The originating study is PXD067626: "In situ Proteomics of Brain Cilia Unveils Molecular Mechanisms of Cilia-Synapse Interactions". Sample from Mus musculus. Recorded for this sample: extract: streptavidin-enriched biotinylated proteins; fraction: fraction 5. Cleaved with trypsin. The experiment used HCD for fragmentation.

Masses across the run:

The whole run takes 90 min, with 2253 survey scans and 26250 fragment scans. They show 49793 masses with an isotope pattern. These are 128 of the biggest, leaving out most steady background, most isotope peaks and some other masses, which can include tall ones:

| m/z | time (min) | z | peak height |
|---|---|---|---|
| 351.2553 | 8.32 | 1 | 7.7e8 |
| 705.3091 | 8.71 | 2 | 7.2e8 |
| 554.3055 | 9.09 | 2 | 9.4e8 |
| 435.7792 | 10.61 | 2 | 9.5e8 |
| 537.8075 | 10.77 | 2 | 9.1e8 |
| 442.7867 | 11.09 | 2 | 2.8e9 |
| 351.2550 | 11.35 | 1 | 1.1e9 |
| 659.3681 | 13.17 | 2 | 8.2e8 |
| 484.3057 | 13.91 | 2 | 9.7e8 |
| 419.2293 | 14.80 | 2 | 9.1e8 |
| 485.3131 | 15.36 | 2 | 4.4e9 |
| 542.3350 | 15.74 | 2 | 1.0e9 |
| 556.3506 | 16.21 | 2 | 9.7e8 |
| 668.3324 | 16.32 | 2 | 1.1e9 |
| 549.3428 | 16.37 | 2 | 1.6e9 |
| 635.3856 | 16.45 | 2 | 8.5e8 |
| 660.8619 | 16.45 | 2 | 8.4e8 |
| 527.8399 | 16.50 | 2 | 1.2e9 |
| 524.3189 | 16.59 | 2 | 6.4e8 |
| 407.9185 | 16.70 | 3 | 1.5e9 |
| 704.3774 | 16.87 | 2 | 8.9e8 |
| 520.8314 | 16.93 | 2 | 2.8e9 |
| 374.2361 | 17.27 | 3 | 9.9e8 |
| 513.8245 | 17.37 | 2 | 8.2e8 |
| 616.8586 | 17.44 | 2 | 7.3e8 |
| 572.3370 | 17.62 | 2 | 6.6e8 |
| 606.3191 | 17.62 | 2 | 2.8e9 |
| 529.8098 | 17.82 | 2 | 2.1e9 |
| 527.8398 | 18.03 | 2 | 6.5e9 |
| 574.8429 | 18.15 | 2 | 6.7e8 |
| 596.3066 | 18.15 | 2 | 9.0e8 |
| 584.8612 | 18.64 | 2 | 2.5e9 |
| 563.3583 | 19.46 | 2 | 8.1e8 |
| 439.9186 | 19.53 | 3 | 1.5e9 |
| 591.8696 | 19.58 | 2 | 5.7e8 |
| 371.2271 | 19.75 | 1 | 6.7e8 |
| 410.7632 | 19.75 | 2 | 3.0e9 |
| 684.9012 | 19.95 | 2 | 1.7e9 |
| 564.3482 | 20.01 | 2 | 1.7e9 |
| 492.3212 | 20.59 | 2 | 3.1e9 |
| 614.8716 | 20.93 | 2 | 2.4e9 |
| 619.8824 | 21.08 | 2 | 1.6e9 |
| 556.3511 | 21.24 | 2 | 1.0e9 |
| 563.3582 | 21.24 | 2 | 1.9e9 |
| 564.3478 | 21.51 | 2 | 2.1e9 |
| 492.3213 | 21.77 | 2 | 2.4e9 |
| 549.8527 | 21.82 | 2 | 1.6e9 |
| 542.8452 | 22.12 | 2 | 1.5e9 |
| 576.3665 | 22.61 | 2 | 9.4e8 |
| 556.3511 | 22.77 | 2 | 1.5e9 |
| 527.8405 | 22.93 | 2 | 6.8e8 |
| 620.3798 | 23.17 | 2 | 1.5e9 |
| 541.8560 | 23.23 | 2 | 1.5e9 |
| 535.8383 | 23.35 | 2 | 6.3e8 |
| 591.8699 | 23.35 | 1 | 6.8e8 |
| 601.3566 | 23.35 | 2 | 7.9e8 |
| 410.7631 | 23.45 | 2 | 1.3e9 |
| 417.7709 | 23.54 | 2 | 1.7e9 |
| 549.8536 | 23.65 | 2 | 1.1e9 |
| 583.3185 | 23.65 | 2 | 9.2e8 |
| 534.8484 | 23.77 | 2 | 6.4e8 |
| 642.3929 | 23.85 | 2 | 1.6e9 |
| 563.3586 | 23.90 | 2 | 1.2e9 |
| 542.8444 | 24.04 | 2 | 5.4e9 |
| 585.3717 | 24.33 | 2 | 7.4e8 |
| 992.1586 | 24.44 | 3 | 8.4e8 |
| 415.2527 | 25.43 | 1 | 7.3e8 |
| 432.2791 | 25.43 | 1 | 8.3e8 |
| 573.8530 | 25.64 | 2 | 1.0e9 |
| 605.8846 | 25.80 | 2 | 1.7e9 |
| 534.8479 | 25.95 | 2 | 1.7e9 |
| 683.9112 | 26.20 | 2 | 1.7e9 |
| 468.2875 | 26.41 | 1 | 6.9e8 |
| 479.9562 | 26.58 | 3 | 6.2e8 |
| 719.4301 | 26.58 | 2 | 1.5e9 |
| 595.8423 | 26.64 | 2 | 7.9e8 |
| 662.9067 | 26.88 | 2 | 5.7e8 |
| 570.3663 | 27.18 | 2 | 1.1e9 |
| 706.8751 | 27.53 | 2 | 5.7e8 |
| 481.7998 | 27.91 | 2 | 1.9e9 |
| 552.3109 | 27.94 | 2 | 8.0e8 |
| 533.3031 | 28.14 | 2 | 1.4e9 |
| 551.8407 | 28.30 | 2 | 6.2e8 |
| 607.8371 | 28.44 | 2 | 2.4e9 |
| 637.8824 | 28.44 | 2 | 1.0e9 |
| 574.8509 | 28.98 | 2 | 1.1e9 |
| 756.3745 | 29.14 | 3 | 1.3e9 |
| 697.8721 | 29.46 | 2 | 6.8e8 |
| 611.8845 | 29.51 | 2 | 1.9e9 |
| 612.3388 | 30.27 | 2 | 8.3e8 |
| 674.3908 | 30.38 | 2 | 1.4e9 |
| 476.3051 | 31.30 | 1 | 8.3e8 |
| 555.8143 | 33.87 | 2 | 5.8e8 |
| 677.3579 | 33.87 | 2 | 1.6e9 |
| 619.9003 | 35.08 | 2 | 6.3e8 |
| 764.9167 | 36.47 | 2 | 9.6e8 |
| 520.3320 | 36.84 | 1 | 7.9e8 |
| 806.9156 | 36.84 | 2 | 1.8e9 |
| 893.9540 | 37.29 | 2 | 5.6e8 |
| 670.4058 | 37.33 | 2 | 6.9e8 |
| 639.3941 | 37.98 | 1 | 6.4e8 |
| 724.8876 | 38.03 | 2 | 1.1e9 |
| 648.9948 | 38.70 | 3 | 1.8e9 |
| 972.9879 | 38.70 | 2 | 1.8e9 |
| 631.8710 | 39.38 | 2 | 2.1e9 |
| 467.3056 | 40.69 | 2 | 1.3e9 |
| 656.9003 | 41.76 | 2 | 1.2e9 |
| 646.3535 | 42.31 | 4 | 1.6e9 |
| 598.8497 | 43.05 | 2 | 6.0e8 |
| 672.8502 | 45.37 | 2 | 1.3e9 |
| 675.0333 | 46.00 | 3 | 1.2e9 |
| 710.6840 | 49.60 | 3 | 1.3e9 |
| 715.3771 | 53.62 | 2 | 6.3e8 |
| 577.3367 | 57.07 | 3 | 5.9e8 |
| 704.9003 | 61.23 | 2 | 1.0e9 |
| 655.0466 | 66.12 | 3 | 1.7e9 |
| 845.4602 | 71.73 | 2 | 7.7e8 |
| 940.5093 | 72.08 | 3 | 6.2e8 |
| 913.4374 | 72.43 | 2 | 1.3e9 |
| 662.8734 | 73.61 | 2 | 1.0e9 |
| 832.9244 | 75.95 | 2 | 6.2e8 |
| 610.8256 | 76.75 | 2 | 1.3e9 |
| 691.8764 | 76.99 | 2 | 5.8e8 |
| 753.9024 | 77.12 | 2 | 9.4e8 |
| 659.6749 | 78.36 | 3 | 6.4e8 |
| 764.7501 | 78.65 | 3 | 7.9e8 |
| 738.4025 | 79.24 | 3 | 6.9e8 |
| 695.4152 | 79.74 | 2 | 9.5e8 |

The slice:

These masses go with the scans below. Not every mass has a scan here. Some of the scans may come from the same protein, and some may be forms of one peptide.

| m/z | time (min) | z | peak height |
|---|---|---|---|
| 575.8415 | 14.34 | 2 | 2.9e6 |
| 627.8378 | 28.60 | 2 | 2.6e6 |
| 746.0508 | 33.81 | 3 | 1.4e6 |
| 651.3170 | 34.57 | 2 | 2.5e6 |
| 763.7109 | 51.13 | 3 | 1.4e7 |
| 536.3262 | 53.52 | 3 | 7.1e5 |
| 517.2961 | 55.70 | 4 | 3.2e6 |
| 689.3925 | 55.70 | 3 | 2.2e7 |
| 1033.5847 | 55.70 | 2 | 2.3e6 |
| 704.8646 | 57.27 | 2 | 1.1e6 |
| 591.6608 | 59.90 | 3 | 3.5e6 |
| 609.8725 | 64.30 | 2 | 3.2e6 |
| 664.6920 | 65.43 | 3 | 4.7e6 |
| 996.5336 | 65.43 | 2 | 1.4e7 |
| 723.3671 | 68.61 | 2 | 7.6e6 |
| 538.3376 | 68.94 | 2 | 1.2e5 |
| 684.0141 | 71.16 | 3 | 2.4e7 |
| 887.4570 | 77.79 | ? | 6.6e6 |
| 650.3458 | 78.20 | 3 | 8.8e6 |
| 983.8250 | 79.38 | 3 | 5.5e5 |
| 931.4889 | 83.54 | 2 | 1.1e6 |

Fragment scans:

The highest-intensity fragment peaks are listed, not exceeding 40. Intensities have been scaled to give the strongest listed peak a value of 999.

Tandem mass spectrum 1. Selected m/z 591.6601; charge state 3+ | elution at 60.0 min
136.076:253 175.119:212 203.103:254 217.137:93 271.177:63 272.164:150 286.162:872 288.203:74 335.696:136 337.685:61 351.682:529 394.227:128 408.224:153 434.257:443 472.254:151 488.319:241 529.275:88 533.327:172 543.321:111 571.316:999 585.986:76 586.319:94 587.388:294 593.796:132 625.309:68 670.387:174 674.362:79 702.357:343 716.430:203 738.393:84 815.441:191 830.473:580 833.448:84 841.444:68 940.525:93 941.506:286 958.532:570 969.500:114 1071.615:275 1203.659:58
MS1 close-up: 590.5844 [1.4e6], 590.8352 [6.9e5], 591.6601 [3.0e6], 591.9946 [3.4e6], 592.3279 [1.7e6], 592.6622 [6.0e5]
Explained peaks: y1 175.119, y2 288.203, y4 488.319, y5 587.388, y6 716.430, y7 830.473, y8 958.532, y9 1071.615, b1 434.257, b2 571.316, b2^2 286.162, b3 702.357, b3^2 351.682, b4 815.441, b4^2 408.224, b5^2 472.254, b6^2 529.275, b7^2 593.796, y2-NH3 271.177, y8-H2O 940.525, y8-NH3 941.506, a2 543.321, a3 674.362, parent-NH3^3 585.986, parent-NH3^3 isotope 586.319
Best candidate: [+304.2071]-EHMIQNEVSILR
Match confidence: 99%
Protein: Serine/threonine-protein kinase DCLK1 (Dclk1, Q9JLM8)

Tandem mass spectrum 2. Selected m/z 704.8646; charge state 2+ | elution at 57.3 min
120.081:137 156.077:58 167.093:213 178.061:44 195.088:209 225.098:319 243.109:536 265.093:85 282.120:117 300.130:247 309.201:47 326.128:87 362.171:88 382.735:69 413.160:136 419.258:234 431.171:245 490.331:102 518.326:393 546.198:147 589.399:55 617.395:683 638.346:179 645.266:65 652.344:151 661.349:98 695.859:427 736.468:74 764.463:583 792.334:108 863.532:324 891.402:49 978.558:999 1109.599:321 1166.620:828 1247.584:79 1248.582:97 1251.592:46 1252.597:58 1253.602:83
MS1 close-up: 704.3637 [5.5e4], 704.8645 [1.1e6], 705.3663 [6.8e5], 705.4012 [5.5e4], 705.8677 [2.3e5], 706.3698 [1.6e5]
Explained peaks: y2 243.109, y3 300.130, y4 431.171, y5 546.198, y6 645.266, y7 792.334, y8 891.402, b1 419.258, b2 518.326, b3 617.395, b4 764.463, b5 863.532, b6 978.558, b7 1109.599, b8 1166.620, b9^2 652.344, y2-H2O 225.098, y3-H2O 282.120, y4-H2O 413.160, a2 490.331, a3 589.399, a4 736.468, parent-H2O^2 695.859, GH-CO internal 167.093, GH internal 195.088, MGH internal 326.128, FVD internal 362.171, imm F 120.081
Best candidate: [+304.2071]-NVVFVDMGHS
Match confidence: 99%
Protein: Heat shock 70 kDa protein 4 (Hspa4, Q61316)

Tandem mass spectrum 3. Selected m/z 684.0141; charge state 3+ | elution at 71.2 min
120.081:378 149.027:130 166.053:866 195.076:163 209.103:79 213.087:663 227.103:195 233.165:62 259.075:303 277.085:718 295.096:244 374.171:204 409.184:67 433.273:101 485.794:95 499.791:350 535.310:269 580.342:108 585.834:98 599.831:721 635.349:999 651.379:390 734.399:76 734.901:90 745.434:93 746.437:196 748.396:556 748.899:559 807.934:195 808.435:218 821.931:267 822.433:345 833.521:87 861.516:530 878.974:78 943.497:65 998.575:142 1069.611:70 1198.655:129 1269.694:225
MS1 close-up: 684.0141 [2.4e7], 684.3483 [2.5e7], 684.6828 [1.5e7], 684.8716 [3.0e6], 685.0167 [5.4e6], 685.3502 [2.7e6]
Explained peaks: y1 166.053, y2 295.096, b1 433.273, b2 580.342, b3 651.379, b5 861.516, b6 998.575, b6^2 499.791, b7 1069.611, b7^2 535.310, b8 1198.655, b8^2 599.831, b9 1269.694, b9^2 635.349, b11^2 748.396, b12^2 821.931, y2-H2O 277.085, a5 833.521, HA internal 209.103, PE internal 227.103, PEF internal 374.171, HAEA internal 409.184, imm F 120.081, b11^2 isotope 748.899, b12^2 isotope 822.433
Best candidate: [+304.2071]-QFAPIHAEAPEFIEM[+15.9949]
Match confidence: 99%
Protein: ATP synthase F(1) complex catalytic subunit beta, mitochondrial (Atp5f1b, P56480)

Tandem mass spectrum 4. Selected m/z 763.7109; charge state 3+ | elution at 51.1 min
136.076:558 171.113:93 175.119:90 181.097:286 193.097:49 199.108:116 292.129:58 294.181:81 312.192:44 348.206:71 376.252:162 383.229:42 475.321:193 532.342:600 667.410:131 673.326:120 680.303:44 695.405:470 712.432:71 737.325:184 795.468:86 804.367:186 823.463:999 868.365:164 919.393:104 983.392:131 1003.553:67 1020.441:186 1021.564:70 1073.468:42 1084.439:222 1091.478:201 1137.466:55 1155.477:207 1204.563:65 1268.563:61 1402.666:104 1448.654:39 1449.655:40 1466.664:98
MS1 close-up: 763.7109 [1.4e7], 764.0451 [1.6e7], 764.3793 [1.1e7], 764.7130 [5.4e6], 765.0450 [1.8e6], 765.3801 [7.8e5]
Explained peaks: y1 175.119, y5 680.303, y6 737.325, y7 868.365, y8 983.392, y9 1084.439, y10 1155.477, y11 1268.563, y13 1466.664, b1 376.252, b2 475.321, b3 532.342, b4 695.405, b5 823.463, b7 1021.564, y6-CH4SO 673.326, y7-CH4SO 804.367, y8-CH4SO 919.393, y9-CH4SO 1020.441, y10-CH4SO 1091.478, y10-H2O 1137.466, y11-CH4SO 1204.563, y13-CH4SO 1402.666, y13-H2O 1448.654, b7-H2O 1003.553, a4 667.410, a5 795.468, PT-CO internal 171.113, PT-H2O internal 181.097, PT internal 199.108, YQ internal 292.129, PTL-H2O internal 294.181, PTL internal 312.192, PTLA internal 383.229, imm Y 136.076, y13-H2O isotope 1449.655
Best candidate: [+304.2071]-AVGYQPTLATDMGTM[+15.9949]QER
Match confidence: 99%
Protein: ATP synthase F(1) complex catalytic subunit beta, mitochondrial (Atp5f1b, P56480)

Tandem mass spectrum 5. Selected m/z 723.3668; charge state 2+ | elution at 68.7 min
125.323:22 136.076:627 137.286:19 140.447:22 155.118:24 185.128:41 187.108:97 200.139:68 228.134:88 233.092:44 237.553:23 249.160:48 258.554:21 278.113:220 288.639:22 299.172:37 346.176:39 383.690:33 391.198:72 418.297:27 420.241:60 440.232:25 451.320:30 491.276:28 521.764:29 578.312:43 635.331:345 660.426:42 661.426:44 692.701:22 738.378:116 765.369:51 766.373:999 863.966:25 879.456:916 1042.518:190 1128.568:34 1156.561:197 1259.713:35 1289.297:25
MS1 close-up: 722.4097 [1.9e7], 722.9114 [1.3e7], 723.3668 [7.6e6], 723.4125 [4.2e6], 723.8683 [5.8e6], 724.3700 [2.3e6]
Explained peaks: b1 420.241, b2 491.276, b3 578.312, b4 635.331, b5 766.373, b6 879.456, b7 1042.518, b8 1156.561, a5 738.378, a8 1128.568, LA internal 185.128, NL-CO internal 200.139, NL internal 228.134, YN internal 278.113, NLA internal 299.172, LYN internal 391.198, imm Y 136.076
Best candidate: [+304.2071]-DASGMLYNLAS
Match confidence: 99%
Protein: Serine/threonine-protein kinase DCLK1 (Dclk1, Q9JLM8)

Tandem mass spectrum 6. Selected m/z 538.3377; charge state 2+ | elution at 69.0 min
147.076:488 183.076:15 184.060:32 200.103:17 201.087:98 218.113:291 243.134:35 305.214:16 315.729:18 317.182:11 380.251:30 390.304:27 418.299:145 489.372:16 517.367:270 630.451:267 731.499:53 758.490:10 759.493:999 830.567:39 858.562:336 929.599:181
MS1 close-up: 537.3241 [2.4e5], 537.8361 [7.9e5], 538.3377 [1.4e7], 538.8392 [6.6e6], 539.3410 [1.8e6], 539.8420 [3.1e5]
Explained peaks: y1 147.076, y2 218.113, y3 317.182, b1 418.299, b2 517.367, b3 630.451, b4 759.493, b5 858.562, b6 929.599, y2-H2O 200.103, y2-NH3 201.087, a1 390.304, a2 489.372, a4 731.499, a5 830.567, LE internal 243.134, whole tag 305.214
Best candidate: [+304.2071]-LVLEVAQ
Match confidence: 99%
Protein: ATP synthase F(1) complex catalytic subunit beta, mitochondrial (Atp5f1b, P56480)

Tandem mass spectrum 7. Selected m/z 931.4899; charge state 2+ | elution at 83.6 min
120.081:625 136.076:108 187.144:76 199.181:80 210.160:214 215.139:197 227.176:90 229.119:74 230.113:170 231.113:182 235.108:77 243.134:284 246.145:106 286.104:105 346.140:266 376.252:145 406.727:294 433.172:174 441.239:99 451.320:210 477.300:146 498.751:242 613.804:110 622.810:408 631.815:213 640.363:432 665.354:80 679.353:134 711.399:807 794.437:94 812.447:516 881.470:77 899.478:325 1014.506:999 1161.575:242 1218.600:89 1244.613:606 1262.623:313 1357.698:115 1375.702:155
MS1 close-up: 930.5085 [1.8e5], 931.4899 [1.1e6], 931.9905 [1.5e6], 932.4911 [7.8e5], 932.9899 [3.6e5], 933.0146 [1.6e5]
Explained peaks: none
Best candidate: no peptide assigned

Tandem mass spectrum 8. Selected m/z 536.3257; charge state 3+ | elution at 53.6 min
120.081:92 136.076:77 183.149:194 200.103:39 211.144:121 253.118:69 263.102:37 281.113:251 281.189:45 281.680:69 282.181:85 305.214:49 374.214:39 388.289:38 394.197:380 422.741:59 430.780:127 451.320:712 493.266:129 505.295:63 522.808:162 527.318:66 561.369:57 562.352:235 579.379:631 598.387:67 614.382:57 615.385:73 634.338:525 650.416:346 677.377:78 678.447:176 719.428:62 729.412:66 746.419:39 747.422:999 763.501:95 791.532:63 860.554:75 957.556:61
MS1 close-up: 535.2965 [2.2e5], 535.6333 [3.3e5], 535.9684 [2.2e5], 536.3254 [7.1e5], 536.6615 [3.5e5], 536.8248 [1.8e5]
Explained peaks: y1 451.320, y2 579.379, y3 650.416, y4 763.501, y5 860.554, y5^2 430.780, b2 505.295, b3 634.338, b4 747.422, b6 957.556, y2-H2O 561.369, y2-NH3 562.352, y2-NH3^2 281.680, b4-H2O 729.412, a4 719.428, LP-CO internal 183.149, AQ internal 200.103, LP internal 211.144, PLA internal 282.181, whole tag 305.214
Best candidate: [+304.2071]-AEELPLAQK[+304.2071]
Match confidence: 99%
Protein: Cytoplasmic dynein 2 intermediate chain 1 (Dync2i1, Q8C761)

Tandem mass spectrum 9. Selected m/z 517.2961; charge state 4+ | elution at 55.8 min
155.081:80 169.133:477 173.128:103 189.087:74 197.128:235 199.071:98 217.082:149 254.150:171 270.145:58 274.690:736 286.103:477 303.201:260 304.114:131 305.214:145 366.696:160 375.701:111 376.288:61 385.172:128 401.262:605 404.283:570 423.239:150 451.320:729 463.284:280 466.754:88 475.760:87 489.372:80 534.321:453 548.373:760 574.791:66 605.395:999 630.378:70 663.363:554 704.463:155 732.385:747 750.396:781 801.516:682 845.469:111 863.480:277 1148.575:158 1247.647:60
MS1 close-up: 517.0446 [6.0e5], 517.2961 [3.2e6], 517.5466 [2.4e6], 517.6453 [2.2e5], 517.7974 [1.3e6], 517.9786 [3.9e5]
Explained peaks: y1 451.320, y2 548.373, y2^2 274.690, y3 605.395, y3^2 303.201, y4 704.463, y5 801.516, y5^2 401.262, b2 463.284, b3 534.321, b4 663.363, b5 750.396, b6 863.480, b5-H2O 732.385, b6-H2O 845.469, b9-H2O 1148.575, b10-H2O 1247.647, GP internal 155.081, VP-CO internal 169.133, ES-CO internal 189.087, VP internal 197.128, ES-H2O internal 199.071, ES internal 217.082, PVG internal 254.150, SES-H2O internal 286.103, SES internal 304.114, whole tag 305.214
Best candidate: [+304.2071]-SAAESISESVPVGPK[+304.2071]
Match confidence: 99%
Protein: Ubiquitin carboxyl-terminal hydrolase 5 (Usp5, P56399)

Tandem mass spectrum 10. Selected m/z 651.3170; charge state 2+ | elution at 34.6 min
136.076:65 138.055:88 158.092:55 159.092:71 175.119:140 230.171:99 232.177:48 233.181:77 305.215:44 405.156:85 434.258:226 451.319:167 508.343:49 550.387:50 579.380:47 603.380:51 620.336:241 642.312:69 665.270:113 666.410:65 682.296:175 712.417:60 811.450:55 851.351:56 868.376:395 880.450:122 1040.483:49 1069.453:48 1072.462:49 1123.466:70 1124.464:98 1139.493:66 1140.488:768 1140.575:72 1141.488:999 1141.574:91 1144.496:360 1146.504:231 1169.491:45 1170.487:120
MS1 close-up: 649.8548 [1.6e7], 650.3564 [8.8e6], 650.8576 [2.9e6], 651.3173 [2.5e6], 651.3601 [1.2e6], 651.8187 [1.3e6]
Explained peaks: y1 175.119, y5 682.296, y6 868.376, b1 434.258, b2 620.336, b4 880.450, b5 1040.483, y1-NH3 158.092, y3-NH3 405.156, y5-NH3 665.270, y6-NH3 851.351, parent-H2O^2 642.312, imm Y 136.076, imm W 159.092, whole tag 305.215
Best candidate: [+304.2071]-EWPYC[+57.0215]SR
Match confidence: 98%
Protein: Syntaxin-binding protein 3 (Stxbp3, Q60770)

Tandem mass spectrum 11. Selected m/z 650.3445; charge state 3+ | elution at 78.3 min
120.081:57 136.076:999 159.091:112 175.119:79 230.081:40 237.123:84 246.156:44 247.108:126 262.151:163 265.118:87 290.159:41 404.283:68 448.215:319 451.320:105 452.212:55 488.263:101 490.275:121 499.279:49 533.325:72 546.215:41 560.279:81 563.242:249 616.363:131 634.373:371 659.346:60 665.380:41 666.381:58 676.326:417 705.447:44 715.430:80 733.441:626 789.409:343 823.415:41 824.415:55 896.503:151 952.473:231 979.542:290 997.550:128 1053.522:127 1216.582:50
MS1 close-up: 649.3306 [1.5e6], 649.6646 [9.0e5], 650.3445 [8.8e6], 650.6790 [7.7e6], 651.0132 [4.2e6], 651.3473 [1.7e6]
Explained peaks: y1 175.119, y2 262.151, y4 448.215, y5 563.242, y6 676.326, y7 789.409, y8 952.473, y9 1053.522, y10 1216.582, b1 404.283, b2 533.325, b3 634.373, b4 733.441, b5 896.503, b6 997.550, y5-NH3 546.215, b3-H2O 616.363, b4-H2O 715.430, b6-H2O 979.542, a4 705.447, YT-CO internal 237.123, YT-H2O internal 247.108, YT internal 265.118, imm Y 136.076
Best candidate: [+304.2071]-VETVYTYLLDGESR
Match confidence: 99%
Protein: cGMP-dependent 3',5'-cyclic phosphodiesterase (Pde2a, Q922S4)

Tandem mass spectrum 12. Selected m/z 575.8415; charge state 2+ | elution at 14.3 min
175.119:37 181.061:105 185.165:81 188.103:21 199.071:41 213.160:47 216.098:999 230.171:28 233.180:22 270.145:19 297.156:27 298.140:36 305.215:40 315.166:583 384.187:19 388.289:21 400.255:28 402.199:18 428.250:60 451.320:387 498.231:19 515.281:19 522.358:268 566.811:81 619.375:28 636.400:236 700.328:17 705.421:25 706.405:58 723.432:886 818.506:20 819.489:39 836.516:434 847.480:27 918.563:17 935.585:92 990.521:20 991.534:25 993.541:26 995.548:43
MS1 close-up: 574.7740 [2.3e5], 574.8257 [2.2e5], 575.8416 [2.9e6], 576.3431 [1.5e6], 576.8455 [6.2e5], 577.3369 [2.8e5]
Explained peaks: y1 451.320, y2 522.358, y3 636.400, y4 723.432, y5 836.516, y6 935.585, b2 216.098, b3 315.166, b4 428.250, b5 515.281, y3-NH3 619.375, y4-H2O 705.421, y4-NH3 706.405, y5-H2O 818.506, y5-NH3 819.489, y6-NH3 918.563, b2-NH3 199.071, b3-H2O 297.156, b3-NH3 298.140, a2 188.103, a4 400.255, VI-CO internal 185.165, VI internal 213.160, whole tag 305.215
Best candidate: SQVISNAK[+304.2071]
Match confidence: 99%
Protein: Heat shock 70 kDa protein 4 (Hspa4, Q61316)

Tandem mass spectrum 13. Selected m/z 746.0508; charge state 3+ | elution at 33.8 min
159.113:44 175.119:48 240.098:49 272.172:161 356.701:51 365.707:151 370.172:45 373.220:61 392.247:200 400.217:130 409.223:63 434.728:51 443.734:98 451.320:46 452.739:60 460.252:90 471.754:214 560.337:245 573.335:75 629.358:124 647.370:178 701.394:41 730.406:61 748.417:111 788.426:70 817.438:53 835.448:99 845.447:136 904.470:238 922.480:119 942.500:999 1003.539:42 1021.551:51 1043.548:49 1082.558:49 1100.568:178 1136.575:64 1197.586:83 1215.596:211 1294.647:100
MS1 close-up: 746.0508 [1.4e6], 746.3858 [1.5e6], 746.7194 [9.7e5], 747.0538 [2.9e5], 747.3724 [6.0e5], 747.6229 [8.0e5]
Explained peaks: y1 175.119, y2 272.172, y3 373.220, y4 460.252, y5 573.335, y6 701.394, y7 788.426, y8 845.447, y9 942.500, y9^2 471.754, y10 1043.548, y11 1100.568, y12 1215.596, b1 392.247, b3 560.337, b4 647.370, b5 748.417, b6 835.448, b7 922.480, b8 1021.551, b9 1136.575, b11 1294.647, y11-H2O 1082.558, y12-H2O 1197.586, b4-H2O 629.358, b5-H2O 730.406, b6-H2O 817.438, b7-H2O 904.470, b8-H2O 1003.539, PGSQ internal 370.172
Best candidate: [+304.2071]-SPASTSSVN[+0.9840]GTPGSQLSTPR
Match confidence: 99%
Protein: Serine/threonine-protein kinase DCLK1 (Dclk1, Q9JLM8)

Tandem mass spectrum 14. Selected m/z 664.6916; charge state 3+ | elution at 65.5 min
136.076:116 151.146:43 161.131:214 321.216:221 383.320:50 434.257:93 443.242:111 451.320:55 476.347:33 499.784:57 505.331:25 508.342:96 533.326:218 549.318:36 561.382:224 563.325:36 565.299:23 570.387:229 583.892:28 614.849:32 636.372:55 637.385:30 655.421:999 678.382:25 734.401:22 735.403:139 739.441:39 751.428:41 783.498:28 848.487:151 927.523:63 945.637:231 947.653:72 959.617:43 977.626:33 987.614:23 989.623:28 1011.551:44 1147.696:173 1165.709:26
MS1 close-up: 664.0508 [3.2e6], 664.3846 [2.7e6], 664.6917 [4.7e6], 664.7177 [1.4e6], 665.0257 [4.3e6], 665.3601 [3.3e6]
Explained peaks: y1 451.320, y2 508.342, y3 637.385, y4 751.428, b1 434.257, b2 565.299, b3 678.382, b4 735.403, b5 848.487, b6 1011.551, y4-NH3 734.401, imm Y 136.076
Best candidate: [+304.2071]-EMLGLYTENEGK[+304.2071]
Match confidence: 99%
Protein: a variant or close relative of Heat shock 70 kDa protein 4 (Hspa4, Q61316)

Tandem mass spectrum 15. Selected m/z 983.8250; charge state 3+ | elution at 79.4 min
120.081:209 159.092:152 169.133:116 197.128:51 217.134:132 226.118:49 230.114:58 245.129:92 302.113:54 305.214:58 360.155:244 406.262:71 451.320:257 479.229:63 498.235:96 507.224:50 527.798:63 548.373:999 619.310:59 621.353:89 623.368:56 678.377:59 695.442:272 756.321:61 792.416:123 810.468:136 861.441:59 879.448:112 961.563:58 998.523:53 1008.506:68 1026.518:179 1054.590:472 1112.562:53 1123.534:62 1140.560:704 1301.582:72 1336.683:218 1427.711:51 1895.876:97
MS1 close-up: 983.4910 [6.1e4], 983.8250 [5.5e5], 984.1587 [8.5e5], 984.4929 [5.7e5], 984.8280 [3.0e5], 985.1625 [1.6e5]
Explained peaks: y1 451.320, y2 548.373, y3 695.442, y4 810.468, y6 1054.590, y6^2 527.798, y9 1427.711, b1 406.262, b3 621.353, b4 678.377, b5 792.416, b6 879.448, b7 1026.518, b8 1140.560, b10 1336.683, b14 1895.876, b6-H2O 861.441, b7-H2O 1008.506, b8-NH3 1123.534, a7 998.523, a8 1112.562, PV-CO internal 169.133, PV internal 197.128, PF-CO internal 217.134, PF internal 245.129, WD internal 302.113, PFD internal 360.155, PVWD internal 498.235, PFDF internal 507.224, PVWDEE internal 756.321, imm F 120.081, imm W 159.092, whole tag 305.214
Best candidate: [+304.2071]-TSQGNSFNPVWDEEPFDFPK[+304.2071]
Match confidence: 99%
Protein: 1-phosphatidylinositol 4,5-bisphosphate phosphodiesterase beta-3 (Plcb3, P51432)

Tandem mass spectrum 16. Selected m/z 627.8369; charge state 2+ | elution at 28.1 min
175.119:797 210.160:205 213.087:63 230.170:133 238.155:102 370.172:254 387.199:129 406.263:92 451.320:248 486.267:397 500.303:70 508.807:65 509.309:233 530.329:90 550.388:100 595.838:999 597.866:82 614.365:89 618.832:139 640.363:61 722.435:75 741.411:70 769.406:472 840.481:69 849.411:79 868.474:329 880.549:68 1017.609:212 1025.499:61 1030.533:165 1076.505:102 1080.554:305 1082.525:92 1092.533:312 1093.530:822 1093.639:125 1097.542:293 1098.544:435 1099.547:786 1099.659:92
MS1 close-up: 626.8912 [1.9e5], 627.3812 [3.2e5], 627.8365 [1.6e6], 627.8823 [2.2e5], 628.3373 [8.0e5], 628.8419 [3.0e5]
Explained peaks: y1 175.119, y3 387.199, y4 486.267, y7 849.411, b1 406.263, b3 640.363, b4 769.406, b5 868.474, b7 1080.554, y3-NH3 370.172, a4 741.411, a5 840.481, parent-H2O^2 618.832
Best candidate: [+304.2071]-TFSEVPDR
Match confidence: 98%
Protein: Transmembrane protein 119 (Tmem119, Q8R138)

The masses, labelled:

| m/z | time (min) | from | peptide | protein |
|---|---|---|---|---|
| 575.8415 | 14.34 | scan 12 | SQVISNAK[+304.2071] | Hspa4 |
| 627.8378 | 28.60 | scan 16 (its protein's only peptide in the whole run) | [+304.2071]-TFSEVPDR | Tmem119 (rests on one peptide) |
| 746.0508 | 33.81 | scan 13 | [+304.2071]-SPASTSSVN[+0.9840]GTPGSQLSTPR | Dclk1 |
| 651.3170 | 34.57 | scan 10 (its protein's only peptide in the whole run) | [+304.2071]-EWPYC[+57.0215]SR | Stxbp3 (rests on one peptide) |
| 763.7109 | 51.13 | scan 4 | [+304.2071]-AVGYQPTLATDMGTM[+15.9949]QER | Atp5f1b |
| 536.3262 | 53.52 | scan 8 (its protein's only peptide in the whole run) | [+304.2071]-AEELPLAQK[+304.2071] | Dync2i1 (rests on one peptide) |
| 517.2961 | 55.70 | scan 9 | [+304.2071]-SAAESISESVPVGPK[+304.2071] | Usp5 |
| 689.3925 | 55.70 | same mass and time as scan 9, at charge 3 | [+304.2071]-SAAESISESVPVGPK[+304.2071] | Usp5 |
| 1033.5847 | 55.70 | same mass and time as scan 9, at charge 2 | [+304.2071]-SAAESISESVPVGPK[+304.2071] | Usp5 |
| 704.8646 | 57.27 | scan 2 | [+304.2071]-NVVFVDMGHS | Hspa4 |
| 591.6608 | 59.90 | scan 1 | [+304.2071]-EHMIQNEVSILR | Dclk1 |
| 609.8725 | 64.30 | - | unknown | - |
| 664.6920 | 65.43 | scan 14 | [+304.2071]-EMLGLYTENEGK[+304.2071] | a variant or close relative of Hspa4 |
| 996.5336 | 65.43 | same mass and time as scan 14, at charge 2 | [+304.2071]-EMLGLYTENEGK[+304.2071] | a variant or close relative of Hspa4 |
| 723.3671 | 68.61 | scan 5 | [+304.2071]-DASGMLYNLAS | Dclk1 |
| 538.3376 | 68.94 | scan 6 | [+304.2071]-LVLEVAQ | Atp5f1b |
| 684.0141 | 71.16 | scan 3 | [+304.2071]-QFAPIHAEAPEFIEM[+15.9949] | Atp5f1b |
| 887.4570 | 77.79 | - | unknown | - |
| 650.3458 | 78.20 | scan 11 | [+304.2071]-VETVYTYLLDGESR | Pde2a |
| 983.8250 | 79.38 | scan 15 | [+304.2071]-TSQGNSFNPVWDEEPFDFPK[+304.2071] | Plcb3 |
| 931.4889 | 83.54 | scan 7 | unknown | - |

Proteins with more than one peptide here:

- Scans 1, 5 and 13: 3 peptides of Serine/threonine-protein kinase DCLK1 (Dclk1, Q9JLM8). These scans cover residues 307-326, 446-457 and 503-513 of its 756 residues.
- Scans 2, 12 and 14: 3 peptides of Heat shock 70 kDa protein 4 (Hspa4, Q61316) or of its close relatives.
- Scans 3, 4 and 6: 3 peptides of ATP synthase F(1) complex catalytic subunit beta, mitochondrial (Atp5f1b, P56480). These scans cover residues 95-101, 162-176 and 328-345 of its 529 residues.